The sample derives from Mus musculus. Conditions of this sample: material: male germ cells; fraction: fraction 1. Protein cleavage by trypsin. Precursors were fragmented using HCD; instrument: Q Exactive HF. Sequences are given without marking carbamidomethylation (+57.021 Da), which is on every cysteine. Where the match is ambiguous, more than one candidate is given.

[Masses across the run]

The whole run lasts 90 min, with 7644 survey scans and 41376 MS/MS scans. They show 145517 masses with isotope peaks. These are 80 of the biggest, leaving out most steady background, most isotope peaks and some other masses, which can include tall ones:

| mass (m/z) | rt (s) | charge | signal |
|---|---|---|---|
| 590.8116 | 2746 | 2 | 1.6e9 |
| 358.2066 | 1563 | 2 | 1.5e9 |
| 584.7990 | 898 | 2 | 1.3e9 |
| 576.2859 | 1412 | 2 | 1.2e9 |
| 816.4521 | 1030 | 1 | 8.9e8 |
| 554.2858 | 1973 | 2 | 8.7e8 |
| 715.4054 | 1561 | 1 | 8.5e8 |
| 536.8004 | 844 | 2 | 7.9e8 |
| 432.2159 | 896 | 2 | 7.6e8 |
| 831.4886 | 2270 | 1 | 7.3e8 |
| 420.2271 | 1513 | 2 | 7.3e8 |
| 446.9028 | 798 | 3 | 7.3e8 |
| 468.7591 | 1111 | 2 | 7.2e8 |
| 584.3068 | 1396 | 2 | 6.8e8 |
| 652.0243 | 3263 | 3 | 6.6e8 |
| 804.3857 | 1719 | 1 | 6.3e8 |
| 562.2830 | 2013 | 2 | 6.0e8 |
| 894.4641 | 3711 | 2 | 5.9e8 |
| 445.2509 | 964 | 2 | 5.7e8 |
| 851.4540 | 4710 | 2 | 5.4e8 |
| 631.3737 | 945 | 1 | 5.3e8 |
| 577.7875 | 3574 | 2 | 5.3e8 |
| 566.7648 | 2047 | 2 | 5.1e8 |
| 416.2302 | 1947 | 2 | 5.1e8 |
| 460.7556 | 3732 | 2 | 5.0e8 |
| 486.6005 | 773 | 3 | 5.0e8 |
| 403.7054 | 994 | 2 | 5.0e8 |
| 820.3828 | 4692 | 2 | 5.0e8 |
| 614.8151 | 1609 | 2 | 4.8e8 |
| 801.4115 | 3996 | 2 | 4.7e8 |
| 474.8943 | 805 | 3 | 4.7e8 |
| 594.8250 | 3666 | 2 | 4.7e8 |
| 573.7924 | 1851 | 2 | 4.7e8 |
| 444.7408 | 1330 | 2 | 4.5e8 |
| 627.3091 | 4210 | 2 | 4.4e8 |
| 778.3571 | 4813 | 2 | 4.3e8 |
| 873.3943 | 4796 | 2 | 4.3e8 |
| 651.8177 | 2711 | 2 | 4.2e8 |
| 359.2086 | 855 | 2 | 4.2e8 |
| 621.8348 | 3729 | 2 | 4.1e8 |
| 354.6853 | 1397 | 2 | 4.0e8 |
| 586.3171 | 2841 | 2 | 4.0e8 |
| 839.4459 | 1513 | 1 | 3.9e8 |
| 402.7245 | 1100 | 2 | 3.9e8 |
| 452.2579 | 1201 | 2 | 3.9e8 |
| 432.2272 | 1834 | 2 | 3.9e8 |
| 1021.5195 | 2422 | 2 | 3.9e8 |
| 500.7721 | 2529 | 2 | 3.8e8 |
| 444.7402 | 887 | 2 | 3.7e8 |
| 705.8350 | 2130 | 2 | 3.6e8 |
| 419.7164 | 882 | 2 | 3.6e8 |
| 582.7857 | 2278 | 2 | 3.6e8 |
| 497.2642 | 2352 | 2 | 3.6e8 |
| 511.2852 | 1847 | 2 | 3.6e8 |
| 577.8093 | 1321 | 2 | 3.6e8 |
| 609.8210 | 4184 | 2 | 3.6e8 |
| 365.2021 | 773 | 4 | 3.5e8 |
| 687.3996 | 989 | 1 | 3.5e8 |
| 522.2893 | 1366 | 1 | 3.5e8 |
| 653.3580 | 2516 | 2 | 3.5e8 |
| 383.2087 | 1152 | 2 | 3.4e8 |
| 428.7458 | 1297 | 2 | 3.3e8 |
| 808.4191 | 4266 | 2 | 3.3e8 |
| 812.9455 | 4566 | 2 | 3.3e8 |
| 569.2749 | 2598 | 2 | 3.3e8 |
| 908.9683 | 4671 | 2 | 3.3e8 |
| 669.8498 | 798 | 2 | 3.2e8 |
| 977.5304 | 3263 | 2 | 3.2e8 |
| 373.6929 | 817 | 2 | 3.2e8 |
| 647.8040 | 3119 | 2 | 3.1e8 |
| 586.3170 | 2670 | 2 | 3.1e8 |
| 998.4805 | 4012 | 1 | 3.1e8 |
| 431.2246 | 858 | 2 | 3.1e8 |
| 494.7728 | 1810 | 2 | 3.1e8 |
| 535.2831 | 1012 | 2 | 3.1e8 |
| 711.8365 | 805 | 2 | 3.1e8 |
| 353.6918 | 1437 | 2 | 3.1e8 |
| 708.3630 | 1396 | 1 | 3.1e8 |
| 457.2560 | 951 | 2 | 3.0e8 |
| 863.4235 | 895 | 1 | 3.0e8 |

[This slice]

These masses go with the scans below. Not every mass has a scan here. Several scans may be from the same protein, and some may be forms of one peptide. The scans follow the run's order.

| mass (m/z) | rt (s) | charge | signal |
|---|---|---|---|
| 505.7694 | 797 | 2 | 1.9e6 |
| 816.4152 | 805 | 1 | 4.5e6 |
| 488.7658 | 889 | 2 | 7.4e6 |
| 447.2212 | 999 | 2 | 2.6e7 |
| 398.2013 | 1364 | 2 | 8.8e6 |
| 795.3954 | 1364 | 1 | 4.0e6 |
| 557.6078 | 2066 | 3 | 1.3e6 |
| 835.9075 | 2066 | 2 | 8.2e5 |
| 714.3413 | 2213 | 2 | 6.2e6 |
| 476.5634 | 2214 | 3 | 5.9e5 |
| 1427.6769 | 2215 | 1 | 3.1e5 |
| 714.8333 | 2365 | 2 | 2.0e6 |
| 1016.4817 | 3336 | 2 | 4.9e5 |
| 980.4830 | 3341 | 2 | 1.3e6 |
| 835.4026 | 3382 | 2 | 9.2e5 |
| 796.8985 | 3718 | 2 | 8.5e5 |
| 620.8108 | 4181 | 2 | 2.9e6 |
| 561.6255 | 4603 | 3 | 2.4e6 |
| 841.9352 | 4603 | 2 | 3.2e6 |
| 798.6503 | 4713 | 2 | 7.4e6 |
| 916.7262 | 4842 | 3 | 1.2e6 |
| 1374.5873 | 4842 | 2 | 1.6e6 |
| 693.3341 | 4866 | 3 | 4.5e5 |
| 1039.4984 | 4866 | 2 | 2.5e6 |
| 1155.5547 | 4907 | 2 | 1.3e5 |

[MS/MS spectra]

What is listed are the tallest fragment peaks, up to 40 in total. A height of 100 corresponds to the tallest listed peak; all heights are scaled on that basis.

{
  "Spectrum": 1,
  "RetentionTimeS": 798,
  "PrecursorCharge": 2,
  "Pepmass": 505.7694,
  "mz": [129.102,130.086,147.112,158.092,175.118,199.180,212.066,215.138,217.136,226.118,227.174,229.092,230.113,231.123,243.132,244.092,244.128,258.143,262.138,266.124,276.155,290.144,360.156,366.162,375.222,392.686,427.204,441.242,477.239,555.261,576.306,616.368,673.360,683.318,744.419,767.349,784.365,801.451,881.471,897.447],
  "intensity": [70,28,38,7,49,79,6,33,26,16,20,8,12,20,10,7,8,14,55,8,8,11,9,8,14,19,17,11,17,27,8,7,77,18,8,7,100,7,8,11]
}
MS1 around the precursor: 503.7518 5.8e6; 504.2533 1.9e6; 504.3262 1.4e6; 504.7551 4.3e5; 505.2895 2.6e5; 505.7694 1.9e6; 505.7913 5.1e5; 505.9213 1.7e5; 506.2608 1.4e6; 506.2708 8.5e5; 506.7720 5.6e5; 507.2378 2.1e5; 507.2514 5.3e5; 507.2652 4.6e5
Candidates, best first:
- LITQQHDR (secure)
Fragment annotation: y1-NH3 158.092, y1 175.118, a2 199.180, int IT 215.138, b2 227.174, int TQ 230.113, int QH 266.124, y2 290.144, y6(2+) 392.686, y3 427.204, y4 555.261, y5 683.318, y6 784.365, y7 897.447
Probably co-isolated: LENNENKPVTNSR (3+), giving b2 243.132, y4 477.239, y5 576.306, y6 673.360, y7 801.451

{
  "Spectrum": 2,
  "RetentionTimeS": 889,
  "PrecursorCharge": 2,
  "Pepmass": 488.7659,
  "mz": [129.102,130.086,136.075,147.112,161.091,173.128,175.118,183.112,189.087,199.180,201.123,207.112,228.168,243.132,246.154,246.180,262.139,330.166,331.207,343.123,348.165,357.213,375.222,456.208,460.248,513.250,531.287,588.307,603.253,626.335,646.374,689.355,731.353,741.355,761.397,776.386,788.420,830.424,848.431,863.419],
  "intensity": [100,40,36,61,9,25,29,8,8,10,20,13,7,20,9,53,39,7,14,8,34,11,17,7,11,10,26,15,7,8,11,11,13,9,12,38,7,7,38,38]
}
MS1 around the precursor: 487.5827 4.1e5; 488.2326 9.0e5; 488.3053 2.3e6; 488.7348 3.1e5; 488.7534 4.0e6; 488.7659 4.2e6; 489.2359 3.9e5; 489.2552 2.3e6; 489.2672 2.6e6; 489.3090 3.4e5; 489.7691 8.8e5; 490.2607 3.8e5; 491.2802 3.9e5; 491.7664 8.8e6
Candidates, best first:
- KSDASLEVK (secure)
Fragment annotation: y1-H2O 129.102, y1-NH3 130.086, y1 147.112, y2-H2O 228.168, y2 246.180, int SLE 330.166, y3-H2O 357.213, y3 375.222, y6 646.374, b7 731.353, y7 761.397, b8 830.424, y8 848.431
Probably co-isolated: LSSTQEGVR (2+), giving y1 175.118, b2 201.123, y3 331.207, y4 460.248, y5 588.307, y6 689.355, y7 776.386, y8 863.419

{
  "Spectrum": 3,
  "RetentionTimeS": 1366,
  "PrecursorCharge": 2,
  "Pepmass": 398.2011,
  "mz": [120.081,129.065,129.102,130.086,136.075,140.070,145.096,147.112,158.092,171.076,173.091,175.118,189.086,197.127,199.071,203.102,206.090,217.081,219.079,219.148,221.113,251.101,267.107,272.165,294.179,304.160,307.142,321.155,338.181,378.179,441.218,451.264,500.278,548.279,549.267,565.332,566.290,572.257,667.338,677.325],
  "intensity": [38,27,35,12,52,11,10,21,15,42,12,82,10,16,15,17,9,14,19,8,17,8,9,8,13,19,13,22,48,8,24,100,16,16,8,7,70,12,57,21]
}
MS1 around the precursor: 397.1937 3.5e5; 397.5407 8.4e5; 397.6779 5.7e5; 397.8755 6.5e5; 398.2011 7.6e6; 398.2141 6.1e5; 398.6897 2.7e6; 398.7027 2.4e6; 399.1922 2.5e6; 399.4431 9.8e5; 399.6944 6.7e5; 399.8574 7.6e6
Candidates, best first:
- GATDLYR (secure)
Fragment annotation: b2 129.065, imm(Y) 136.075, int AT-CO 145.096, y1-NH3 158.092, int AT 173.091, y1 175.118, int TD-CO 189.086, int TD-H2O 199.071, int TD 217.081, y2-NH3 321.155, y2 338.181, y3 451.264, y4-H2O 548.279, y4-NH3 549.267, y4 566.290, y5 667.338

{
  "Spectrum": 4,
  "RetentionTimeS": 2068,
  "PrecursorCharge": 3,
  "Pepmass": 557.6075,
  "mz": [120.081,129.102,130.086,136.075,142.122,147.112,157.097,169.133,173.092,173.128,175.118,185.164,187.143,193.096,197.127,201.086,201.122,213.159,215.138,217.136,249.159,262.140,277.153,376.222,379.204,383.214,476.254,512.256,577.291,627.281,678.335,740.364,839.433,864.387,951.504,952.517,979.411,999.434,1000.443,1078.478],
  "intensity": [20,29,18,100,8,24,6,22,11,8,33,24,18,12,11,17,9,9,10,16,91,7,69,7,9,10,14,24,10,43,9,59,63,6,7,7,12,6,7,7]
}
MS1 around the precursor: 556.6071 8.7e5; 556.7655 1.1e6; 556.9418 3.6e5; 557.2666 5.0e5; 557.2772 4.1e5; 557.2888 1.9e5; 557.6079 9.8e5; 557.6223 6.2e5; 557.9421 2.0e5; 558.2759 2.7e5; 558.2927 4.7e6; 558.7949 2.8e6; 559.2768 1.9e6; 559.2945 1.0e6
Candidates, best first:
- LTLQHVN(deam)SNQCLDK (probable)
Fragment annotation: y1-H2O 129.102, y1-NH3 130.086, y1 147.112, a2 187.143, b2-H2O 197.127, b2 215.138, y2 262.140, y7 864.387, y8 979.411, y9 1078.478

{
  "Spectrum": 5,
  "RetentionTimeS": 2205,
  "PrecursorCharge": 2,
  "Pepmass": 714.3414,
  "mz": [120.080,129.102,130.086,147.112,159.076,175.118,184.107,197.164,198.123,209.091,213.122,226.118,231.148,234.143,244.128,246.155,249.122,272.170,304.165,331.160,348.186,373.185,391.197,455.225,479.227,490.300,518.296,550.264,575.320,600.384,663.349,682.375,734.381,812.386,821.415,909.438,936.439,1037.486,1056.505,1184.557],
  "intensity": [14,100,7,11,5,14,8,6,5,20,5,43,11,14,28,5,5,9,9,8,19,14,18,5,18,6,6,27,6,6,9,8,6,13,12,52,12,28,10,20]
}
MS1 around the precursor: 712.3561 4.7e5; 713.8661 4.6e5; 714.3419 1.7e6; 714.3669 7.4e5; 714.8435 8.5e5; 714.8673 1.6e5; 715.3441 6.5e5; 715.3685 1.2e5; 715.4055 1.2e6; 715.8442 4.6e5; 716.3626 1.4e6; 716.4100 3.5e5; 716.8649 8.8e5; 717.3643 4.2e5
Candidates, best first:
- DKFTDSAIAMNSK (secure)
Fragment annotation: imm(F) 120.080, y1-H2O 129.102, y1-NH3 130.086, y1 147.112, int SA 159.076, b2-H2O 226.118, y2 234.143, b2 244.128, int FT 249.122, y3-NH3 331.160, y3 348.186, b3-H2O 373.185, b3 391.197, y4 479.227, y5 550.264, y6 663.349, y7 734.381, y8 821.415, y9 936.439, y10 1037.486, y11 1184.557
Probably co-isolated: KIEFPPPNEEAR (2+), giving y1 175.118, y2 246.155, b4 518.296, y7 812.386, y8 909.438, y9 1056.505

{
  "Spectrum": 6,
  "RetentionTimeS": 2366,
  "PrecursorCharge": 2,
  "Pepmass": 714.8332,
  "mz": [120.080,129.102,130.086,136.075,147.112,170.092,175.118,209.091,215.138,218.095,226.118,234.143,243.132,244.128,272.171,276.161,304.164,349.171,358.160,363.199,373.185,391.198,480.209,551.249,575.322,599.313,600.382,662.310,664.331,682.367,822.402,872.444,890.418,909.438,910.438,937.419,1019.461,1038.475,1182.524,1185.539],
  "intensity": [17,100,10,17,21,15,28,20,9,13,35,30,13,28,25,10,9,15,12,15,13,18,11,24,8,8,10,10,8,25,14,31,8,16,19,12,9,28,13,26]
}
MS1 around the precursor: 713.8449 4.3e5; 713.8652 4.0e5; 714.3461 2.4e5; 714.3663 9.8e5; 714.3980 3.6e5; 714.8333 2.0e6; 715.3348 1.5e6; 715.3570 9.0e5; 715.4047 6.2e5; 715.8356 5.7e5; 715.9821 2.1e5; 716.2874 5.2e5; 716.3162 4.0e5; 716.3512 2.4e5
Compared with scan 5, this peptide measures about 0.98 Da heavier. The peaks in common include that scan's b2, b3, y1 and y2. Moved by the same mass: that scan's y3 to 349.171, y4 to 480.209, y5 to 551.249, y6 to 664.331, y8 to 822.402.
Candidates, best first:
- DKFTDSAIAMN(deam)SK (secure)
Fragment annotation: imm(F) 120.080, y1-H2O 129.102, y1-NH3 130.086, y1 147.112, b2-H2O 226.118, y2 234.143, b2 244.128, y3 349.171, a3 363.199, b3-H2O 373.185, b3 391.198, y4 480.209, y5 551.249, y6 664.331, y8 822.402, y9 937.419, y10 1038.475, y11 1185.539

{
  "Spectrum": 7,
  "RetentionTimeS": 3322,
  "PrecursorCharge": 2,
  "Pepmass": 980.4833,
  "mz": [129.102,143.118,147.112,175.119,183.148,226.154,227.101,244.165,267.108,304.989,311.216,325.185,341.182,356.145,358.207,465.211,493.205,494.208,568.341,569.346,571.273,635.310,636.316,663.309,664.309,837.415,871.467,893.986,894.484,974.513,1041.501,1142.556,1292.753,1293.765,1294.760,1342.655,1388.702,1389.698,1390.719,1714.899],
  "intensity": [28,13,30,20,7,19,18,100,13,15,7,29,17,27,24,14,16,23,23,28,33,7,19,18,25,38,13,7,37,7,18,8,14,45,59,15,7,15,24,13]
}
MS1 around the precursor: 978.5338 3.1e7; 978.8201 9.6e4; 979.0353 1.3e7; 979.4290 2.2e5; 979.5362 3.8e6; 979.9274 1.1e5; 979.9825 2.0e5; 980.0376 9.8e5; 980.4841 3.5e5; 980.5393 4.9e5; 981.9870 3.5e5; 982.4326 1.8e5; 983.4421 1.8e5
Candidates, best first:
- GIDPPHSLTPEMIPPSDR as its M+1 isotope (probable)
Fragment annotation: a2 143.118, y1 175.119, y5 571.273, y15(2+) 837.415, y9 1041.501, y10 1142.556, y12 1342.655, b13 1388.702, b13 13C 1389.698

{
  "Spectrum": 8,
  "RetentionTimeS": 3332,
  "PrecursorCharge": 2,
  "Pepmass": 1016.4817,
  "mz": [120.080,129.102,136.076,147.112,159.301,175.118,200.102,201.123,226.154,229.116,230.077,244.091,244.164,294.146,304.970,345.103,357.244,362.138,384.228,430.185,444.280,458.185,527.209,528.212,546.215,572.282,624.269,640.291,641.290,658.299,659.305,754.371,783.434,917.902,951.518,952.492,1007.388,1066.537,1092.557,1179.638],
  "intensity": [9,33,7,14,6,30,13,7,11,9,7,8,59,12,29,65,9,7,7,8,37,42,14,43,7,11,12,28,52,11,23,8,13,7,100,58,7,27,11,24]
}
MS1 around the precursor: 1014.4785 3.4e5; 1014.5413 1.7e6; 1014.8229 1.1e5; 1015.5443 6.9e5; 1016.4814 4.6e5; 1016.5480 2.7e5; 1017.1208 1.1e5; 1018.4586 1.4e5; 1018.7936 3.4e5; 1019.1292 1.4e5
Candidates, best first:
- AQETMEYLDPAPVANTGPK (probable)
Fragment annotation: y1-H2O 129.102, imm(Y) 136.076, y1 147.112, b2 200.102, y2-H2O 226.154, y2 244.164, int ETM 362.138, y4-H2O 384.228, b4 430.185, y8 783.434, y10 951.518, y11 1066.537, y12 1179.638

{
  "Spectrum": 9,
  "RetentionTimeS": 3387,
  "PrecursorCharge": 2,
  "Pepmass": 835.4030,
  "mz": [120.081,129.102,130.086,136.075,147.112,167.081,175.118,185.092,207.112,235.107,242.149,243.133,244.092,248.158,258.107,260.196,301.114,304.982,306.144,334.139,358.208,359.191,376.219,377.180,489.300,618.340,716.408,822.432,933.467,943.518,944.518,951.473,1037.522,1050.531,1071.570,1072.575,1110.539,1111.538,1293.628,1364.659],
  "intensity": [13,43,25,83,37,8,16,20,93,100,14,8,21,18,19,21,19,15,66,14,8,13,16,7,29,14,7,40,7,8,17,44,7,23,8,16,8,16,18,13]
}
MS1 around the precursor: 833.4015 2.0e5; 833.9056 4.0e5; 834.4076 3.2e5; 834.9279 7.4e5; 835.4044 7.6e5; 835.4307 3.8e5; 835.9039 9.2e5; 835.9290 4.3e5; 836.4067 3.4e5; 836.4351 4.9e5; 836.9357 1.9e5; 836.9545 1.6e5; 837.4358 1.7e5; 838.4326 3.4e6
Candidates, best first:
- AYAADQVEGFELQTK (secure)
Fragment annotation: imm(F) 120.081, y1-H2O 129.102, y1-NH3 130.086, imm(Y) 136.075, y1 147.112, a2 207.112, b2 235.107, int LQ 242.149, int EL 243.133, int DQ 244.092, y2 248.158, int AAD 258.107, b3 306.144, int EGF 334.139, y3-H2O 358.208, y3-NH3 359.191, y3 376.219, b4 377.180, y4 489.300, y5 618.340, y7 822.432, y8-H2O 933.467, y8 951.473, y9 1050.531, y11 1293.628, y12 1364.659

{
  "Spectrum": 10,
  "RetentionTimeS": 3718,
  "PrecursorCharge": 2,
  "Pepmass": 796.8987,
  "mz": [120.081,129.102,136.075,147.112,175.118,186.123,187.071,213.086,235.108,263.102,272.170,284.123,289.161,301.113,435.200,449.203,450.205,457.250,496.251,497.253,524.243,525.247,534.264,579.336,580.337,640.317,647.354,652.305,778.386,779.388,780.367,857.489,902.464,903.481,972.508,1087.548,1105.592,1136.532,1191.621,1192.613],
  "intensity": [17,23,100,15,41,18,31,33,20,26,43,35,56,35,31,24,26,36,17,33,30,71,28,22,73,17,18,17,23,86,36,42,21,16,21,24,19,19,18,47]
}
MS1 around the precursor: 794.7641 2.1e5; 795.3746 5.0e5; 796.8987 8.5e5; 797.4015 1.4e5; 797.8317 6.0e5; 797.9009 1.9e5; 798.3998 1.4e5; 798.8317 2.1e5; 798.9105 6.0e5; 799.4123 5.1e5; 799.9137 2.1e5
Candidates, best first:
- VGYSVDDPLLVCQK (secure)
Fragment annotation: a2 129.102, imm(Y) 136.075, y1 147.112, y3 435.200, y4 534.264, y5 647.354, y7 857.489, y8 972.508, y9 1087.548

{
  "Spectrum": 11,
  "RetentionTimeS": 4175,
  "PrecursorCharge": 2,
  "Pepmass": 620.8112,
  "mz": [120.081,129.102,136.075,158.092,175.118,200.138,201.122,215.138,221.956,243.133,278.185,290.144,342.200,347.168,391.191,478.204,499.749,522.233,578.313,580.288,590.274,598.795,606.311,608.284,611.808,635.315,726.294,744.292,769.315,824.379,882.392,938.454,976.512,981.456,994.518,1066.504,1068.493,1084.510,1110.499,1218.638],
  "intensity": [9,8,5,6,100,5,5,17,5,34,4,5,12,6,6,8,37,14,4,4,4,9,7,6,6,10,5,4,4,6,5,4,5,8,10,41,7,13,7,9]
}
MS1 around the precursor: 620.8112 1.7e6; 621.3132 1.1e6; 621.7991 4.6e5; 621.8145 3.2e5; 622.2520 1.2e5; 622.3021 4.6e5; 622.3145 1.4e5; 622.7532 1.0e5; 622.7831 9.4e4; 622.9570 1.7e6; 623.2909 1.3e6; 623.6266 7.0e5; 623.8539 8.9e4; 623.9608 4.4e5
Candidates, best first:
- IEVIEIMTDR and a sodium ion in place of a proton (+21.982 Da), position not fixed by the fragments (probable)
Fragment annotation: y1-NH3 158.092, y1 175.118, a2 215.138, b2 243.133, y2 290.144, b3 342.200, y3 391.191, y8(2+) 499.749, y4 522.233, a5 578.313, b5 606.311, p-H2O(2+) 611.808, y5 635.315, y6-NH3 769.315, y7-NH3 882.392, y8-NH3 981.456, b9 1066.504, y9-NH3 1110.499

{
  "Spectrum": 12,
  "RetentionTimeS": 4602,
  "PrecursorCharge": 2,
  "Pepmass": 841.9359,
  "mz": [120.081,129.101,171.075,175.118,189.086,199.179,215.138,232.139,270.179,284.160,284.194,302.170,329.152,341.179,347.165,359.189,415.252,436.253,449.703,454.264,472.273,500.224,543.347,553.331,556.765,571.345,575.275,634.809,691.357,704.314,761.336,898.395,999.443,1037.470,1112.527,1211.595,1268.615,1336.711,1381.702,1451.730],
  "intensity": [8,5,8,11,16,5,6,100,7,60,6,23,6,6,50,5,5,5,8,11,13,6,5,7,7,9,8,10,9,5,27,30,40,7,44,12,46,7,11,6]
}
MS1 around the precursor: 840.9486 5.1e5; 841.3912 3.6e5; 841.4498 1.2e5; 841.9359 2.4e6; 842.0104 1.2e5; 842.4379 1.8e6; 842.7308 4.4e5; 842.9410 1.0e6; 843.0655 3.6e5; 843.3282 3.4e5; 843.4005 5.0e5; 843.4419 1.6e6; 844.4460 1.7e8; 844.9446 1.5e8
Candidates, best first:
- STLLGVLTHGELDN(deam)GR (secure)
Fragment annotation: b2-H2O 171.075, y1 175.118, b2 189.086, int TL 215.138, y2 232.139, int LGV 270.179, b3-H2O 284.160, int LLG 284.194, b3 302.170, y3 347.165, b4 415.252, y8(2+) 449.703, b5-H2O 454.264, b5 472.273, y9(2+) 500.224, a6 543.347, b6-H2O 553.331, y10(2+) 556.765, b6 571.345, y5 575.275, y12(2+) 634.809, y13(2+) 691.357, y6 704.314, y7 761.336, y8 898.395, y9 999.443, y10 1112.527, y11 1211.595, y12 1268.615, b13 1336.711, y13 1381.702, b14 1451.730

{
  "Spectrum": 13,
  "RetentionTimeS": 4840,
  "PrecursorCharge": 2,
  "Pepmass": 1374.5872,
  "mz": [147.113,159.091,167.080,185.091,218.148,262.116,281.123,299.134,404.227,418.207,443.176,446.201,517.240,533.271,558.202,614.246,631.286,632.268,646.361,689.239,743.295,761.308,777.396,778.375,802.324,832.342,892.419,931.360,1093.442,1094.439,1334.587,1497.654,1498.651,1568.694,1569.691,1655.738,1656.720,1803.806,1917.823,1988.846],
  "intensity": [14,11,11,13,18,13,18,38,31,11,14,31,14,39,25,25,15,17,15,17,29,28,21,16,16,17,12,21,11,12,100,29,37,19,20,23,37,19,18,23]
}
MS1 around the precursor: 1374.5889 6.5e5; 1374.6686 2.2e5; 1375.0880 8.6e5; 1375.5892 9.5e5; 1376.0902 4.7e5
Candidates, best first:
- EADPSNFANFSAYPSEEDMIEWAK (secure)
Fragment annotation: y1 147.113, imm(W) 159.091, int PS-H2O 167.080, int PS 185.091, y2 218.148, int NF 262.116, int PSN-H2O 281.123, int PSN 299.134, y3 404.227, int PSEE 443.176, int PSNF 446.201, int PSNFA 517.240, y4 533.271, int PSEED 558.202, b6 614.246, int PSNFAN 631.286, y5 646.361, int PSEEDM 689.239, b7-H2O 743.295, b7 761.308, y6 777.396, b8 832.342, y7 892.419, b10 1093.442, b10 13C 1094.439, y11 1334.587, y12 1497.654, y12 13C 1498.651, y13 1568.694, y13 13C 1569.691, y14 1655.738

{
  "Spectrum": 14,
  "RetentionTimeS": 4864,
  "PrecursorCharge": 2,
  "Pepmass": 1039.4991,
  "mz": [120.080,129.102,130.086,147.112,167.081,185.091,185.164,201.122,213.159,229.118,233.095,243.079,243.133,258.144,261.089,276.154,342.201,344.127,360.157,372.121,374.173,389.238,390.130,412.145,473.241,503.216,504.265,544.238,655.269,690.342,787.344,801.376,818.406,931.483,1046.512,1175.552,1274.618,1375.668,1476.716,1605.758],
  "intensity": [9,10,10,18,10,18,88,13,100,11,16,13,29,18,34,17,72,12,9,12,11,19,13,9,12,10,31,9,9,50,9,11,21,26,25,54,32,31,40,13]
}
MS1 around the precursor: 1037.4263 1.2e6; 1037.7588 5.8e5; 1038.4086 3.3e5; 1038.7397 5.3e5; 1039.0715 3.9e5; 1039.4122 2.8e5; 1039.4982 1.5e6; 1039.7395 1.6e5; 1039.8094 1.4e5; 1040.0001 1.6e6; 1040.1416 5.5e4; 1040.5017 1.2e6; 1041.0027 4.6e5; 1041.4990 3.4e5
Candidates, best first:
- VLEMETTVEDLQWDIEK (secure)
Fragment annotation: y1-H2O 129.102, y1-NH3 130.086, y1 147.112, a2 185.164, int TV 201.122, b2 213.159, int VE 229.118, int EM-CO 233.095, int EM-H2O 243.079, int LE 243.133, y2-H2O 258.144, int EM 261.089, y2 276.154, b3 342.201, int EME-H2O 372.121, int LEM 374.173, y3 389.238, int EME 390.130, b4 473.241, int LEME 503.216, y4 504.265, int WDIE 544.238, y5 690.342, y6-NH3 801.376, y6 818.406, y7 931.483, y8 1046.512, y9 1175.552, y10 1274.618, y11 1375.668, y12 1476.716, y13 1605.758

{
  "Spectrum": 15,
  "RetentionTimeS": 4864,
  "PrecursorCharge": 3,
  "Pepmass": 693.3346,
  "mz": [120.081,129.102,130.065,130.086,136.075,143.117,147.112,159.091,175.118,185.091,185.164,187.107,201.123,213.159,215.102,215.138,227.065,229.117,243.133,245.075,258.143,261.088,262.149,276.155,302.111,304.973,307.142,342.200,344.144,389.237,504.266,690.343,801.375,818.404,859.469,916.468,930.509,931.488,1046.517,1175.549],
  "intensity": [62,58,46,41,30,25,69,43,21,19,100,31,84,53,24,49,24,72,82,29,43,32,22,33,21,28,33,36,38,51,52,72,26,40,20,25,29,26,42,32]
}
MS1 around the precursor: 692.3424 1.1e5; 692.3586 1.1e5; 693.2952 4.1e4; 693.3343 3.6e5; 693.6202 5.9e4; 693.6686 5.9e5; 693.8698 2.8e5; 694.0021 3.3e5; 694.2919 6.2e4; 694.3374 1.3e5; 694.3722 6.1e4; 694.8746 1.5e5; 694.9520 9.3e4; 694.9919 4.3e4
Same neutral mass as scan 14, at another charge and at about the same time. Recurring here: that scan's y2, y3, y4, y5, y6, y7, y8 and y9.
Candidates, best first:
- VLEMETTVEDLQWDIEK (secure)
Fragment annotation: y1-H2O 129.102, y1-NH3 130.086, y1 147.112, imm(W) 159.091, a2 185.164, int TV 201.123, b2 213.159, int LE-CO 215.138, int ED-H2O 227.065, int VE 229.117, int LE 243.133, int ED 245.075, y2-H2O 258.143, int EM 261.088, y2 276.155, int WD 302.111, b3 342.200, int VED 344.144, y3 389.237, y4 504.266, y5 690.343, y6-NH3 801.375, y6 818.404, y7 931.488, y8 1046.517, y9 1175.549

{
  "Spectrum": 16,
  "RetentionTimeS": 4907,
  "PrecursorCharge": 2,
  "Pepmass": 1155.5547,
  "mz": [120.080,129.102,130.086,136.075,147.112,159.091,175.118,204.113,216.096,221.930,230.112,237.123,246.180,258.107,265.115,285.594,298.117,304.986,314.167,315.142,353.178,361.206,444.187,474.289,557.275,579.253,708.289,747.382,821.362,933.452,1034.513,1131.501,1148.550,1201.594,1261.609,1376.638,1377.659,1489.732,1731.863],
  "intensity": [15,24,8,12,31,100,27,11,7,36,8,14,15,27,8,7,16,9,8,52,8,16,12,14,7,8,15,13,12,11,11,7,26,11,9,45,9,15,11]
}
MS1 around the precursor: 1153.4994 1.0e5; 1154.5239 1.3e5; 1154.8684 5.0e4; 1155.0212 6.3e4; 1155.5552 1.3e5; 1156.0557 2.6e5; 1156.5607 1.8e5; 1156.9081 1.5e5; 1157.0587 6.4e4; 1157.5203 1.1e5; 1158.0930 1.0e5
Candidates, best first:
- TYWQELIDLNTGESADIDVK (secure)
Fragment annotation: y1-H2O 129.102, y1-NH3 130.086, imm(Y) 136.075, y1 147.112, imm(W) 159.091, int NT 216.096, int QE-CO 230.112, a2 237.123, y2 246.180, int QE 258.107, b2 265.115, int WQ 315.142, y3 361.206, int WQE 444.187, y4 474.289, b4 579.253, b5 708.289, y7 747.382, b6 821.362, y9 933.452, y10 1034.513, y11-NH3 1131.501, y11 1148.550, y12 1261.609, y13 1376.638, b11 1377.659, y14 1489.732, y16 1731.863

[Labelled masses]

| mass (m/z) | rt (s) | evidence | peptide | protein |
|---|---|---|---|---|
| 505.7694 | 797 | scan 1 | LITQQHDR | Gcc1 |
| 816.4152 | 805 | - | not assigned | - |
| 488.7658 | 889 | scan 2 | KSDASLEVK | Map7d2 |
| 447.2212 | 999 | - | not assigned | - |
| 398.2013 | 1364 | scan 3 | GATDLYR | Hs2st1 |
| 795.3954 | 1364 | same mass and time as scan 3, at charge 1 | GATDLYR | Hs2st1 |
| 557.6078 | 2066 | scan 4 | LTLQHVN(deam)SNQCLDK | Galnt1 |
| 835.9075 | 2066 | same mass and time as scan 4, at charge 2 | LTLQHVN(deam)SNQCLDK | Galnt1 |
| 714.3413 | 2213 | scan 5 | DKFTDSAIAMNSK | Atxn2l |
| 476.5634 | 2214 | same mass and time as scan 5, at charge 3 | DKFTDSAIAMNSK | Atxn2l |
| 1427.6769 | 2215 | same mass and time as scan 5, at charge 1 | DKFTDSAIAMNSK | Atxn2l |
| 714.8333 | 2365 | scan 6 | DKFTDSAIAMN(deam)SK | Atxn2l |
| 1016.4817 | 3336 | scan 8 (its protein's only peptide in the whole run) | AQETMEYLDPAPVANTGPK | Mapkbp1 (rests on one peptide) |
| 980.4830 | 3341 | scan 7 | GIDPPHSLTPEMIPPSDR as its M+1 isotope | Eps15 |
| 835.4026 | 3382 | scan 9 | AYAADQVEGFELQTK | Gcc1 |
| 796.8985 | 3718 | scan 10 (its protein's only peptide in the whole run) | VGYSVDDPLLVCQK | Zc3h3 (rests on one peptide) |
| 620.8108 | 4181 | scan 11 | IEVIEIMTDR and a sodium ion in place of a proton (+21.982 Da), position not fixed by the fragments | Hnrnpa1 |
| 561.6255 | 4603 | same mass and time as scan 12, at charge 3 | STLLGVLTHGELDN(deam)GR | Gtpbp1 |
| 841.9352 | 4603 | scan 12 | STLLGVLTHGELDN(deam)GR | Gtpbp1 |
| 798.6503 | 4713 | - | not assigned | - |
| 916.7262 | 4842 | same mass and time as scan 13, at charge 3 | EADPSNFANFSAYPSEEDMIEWAK | Eps15 |
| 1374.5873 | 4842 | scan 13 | EADPSNFANFSAYPSEEDMIEWAK | Eps15 |
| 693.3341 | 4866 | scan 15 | VLEMETTVEDLQWDIEK | Rnf40 |
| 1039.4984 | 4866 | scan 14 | VLEMETTVEDLQWDIEK | Rnf40 |
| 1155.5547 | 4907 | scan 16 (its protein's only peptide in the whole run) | TYWQELIDLNTGESADIDVK | Pdp1 (rests on one peptide) |

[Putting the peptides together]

- Scans 1 and 9: 2 peptides of GRIP and coiled-coil domain-containing protein 1 (Gcc1, Q9D4H2). These scans cover residues 229-236 and 279-293 of its 778 residues.
- Scans 7 and 13: 2 peptides of Epidermal growth factor receptor substrate 15 (Eps15, P42567). These scans cover residues 296-313 and 838-861 of its 897 residues.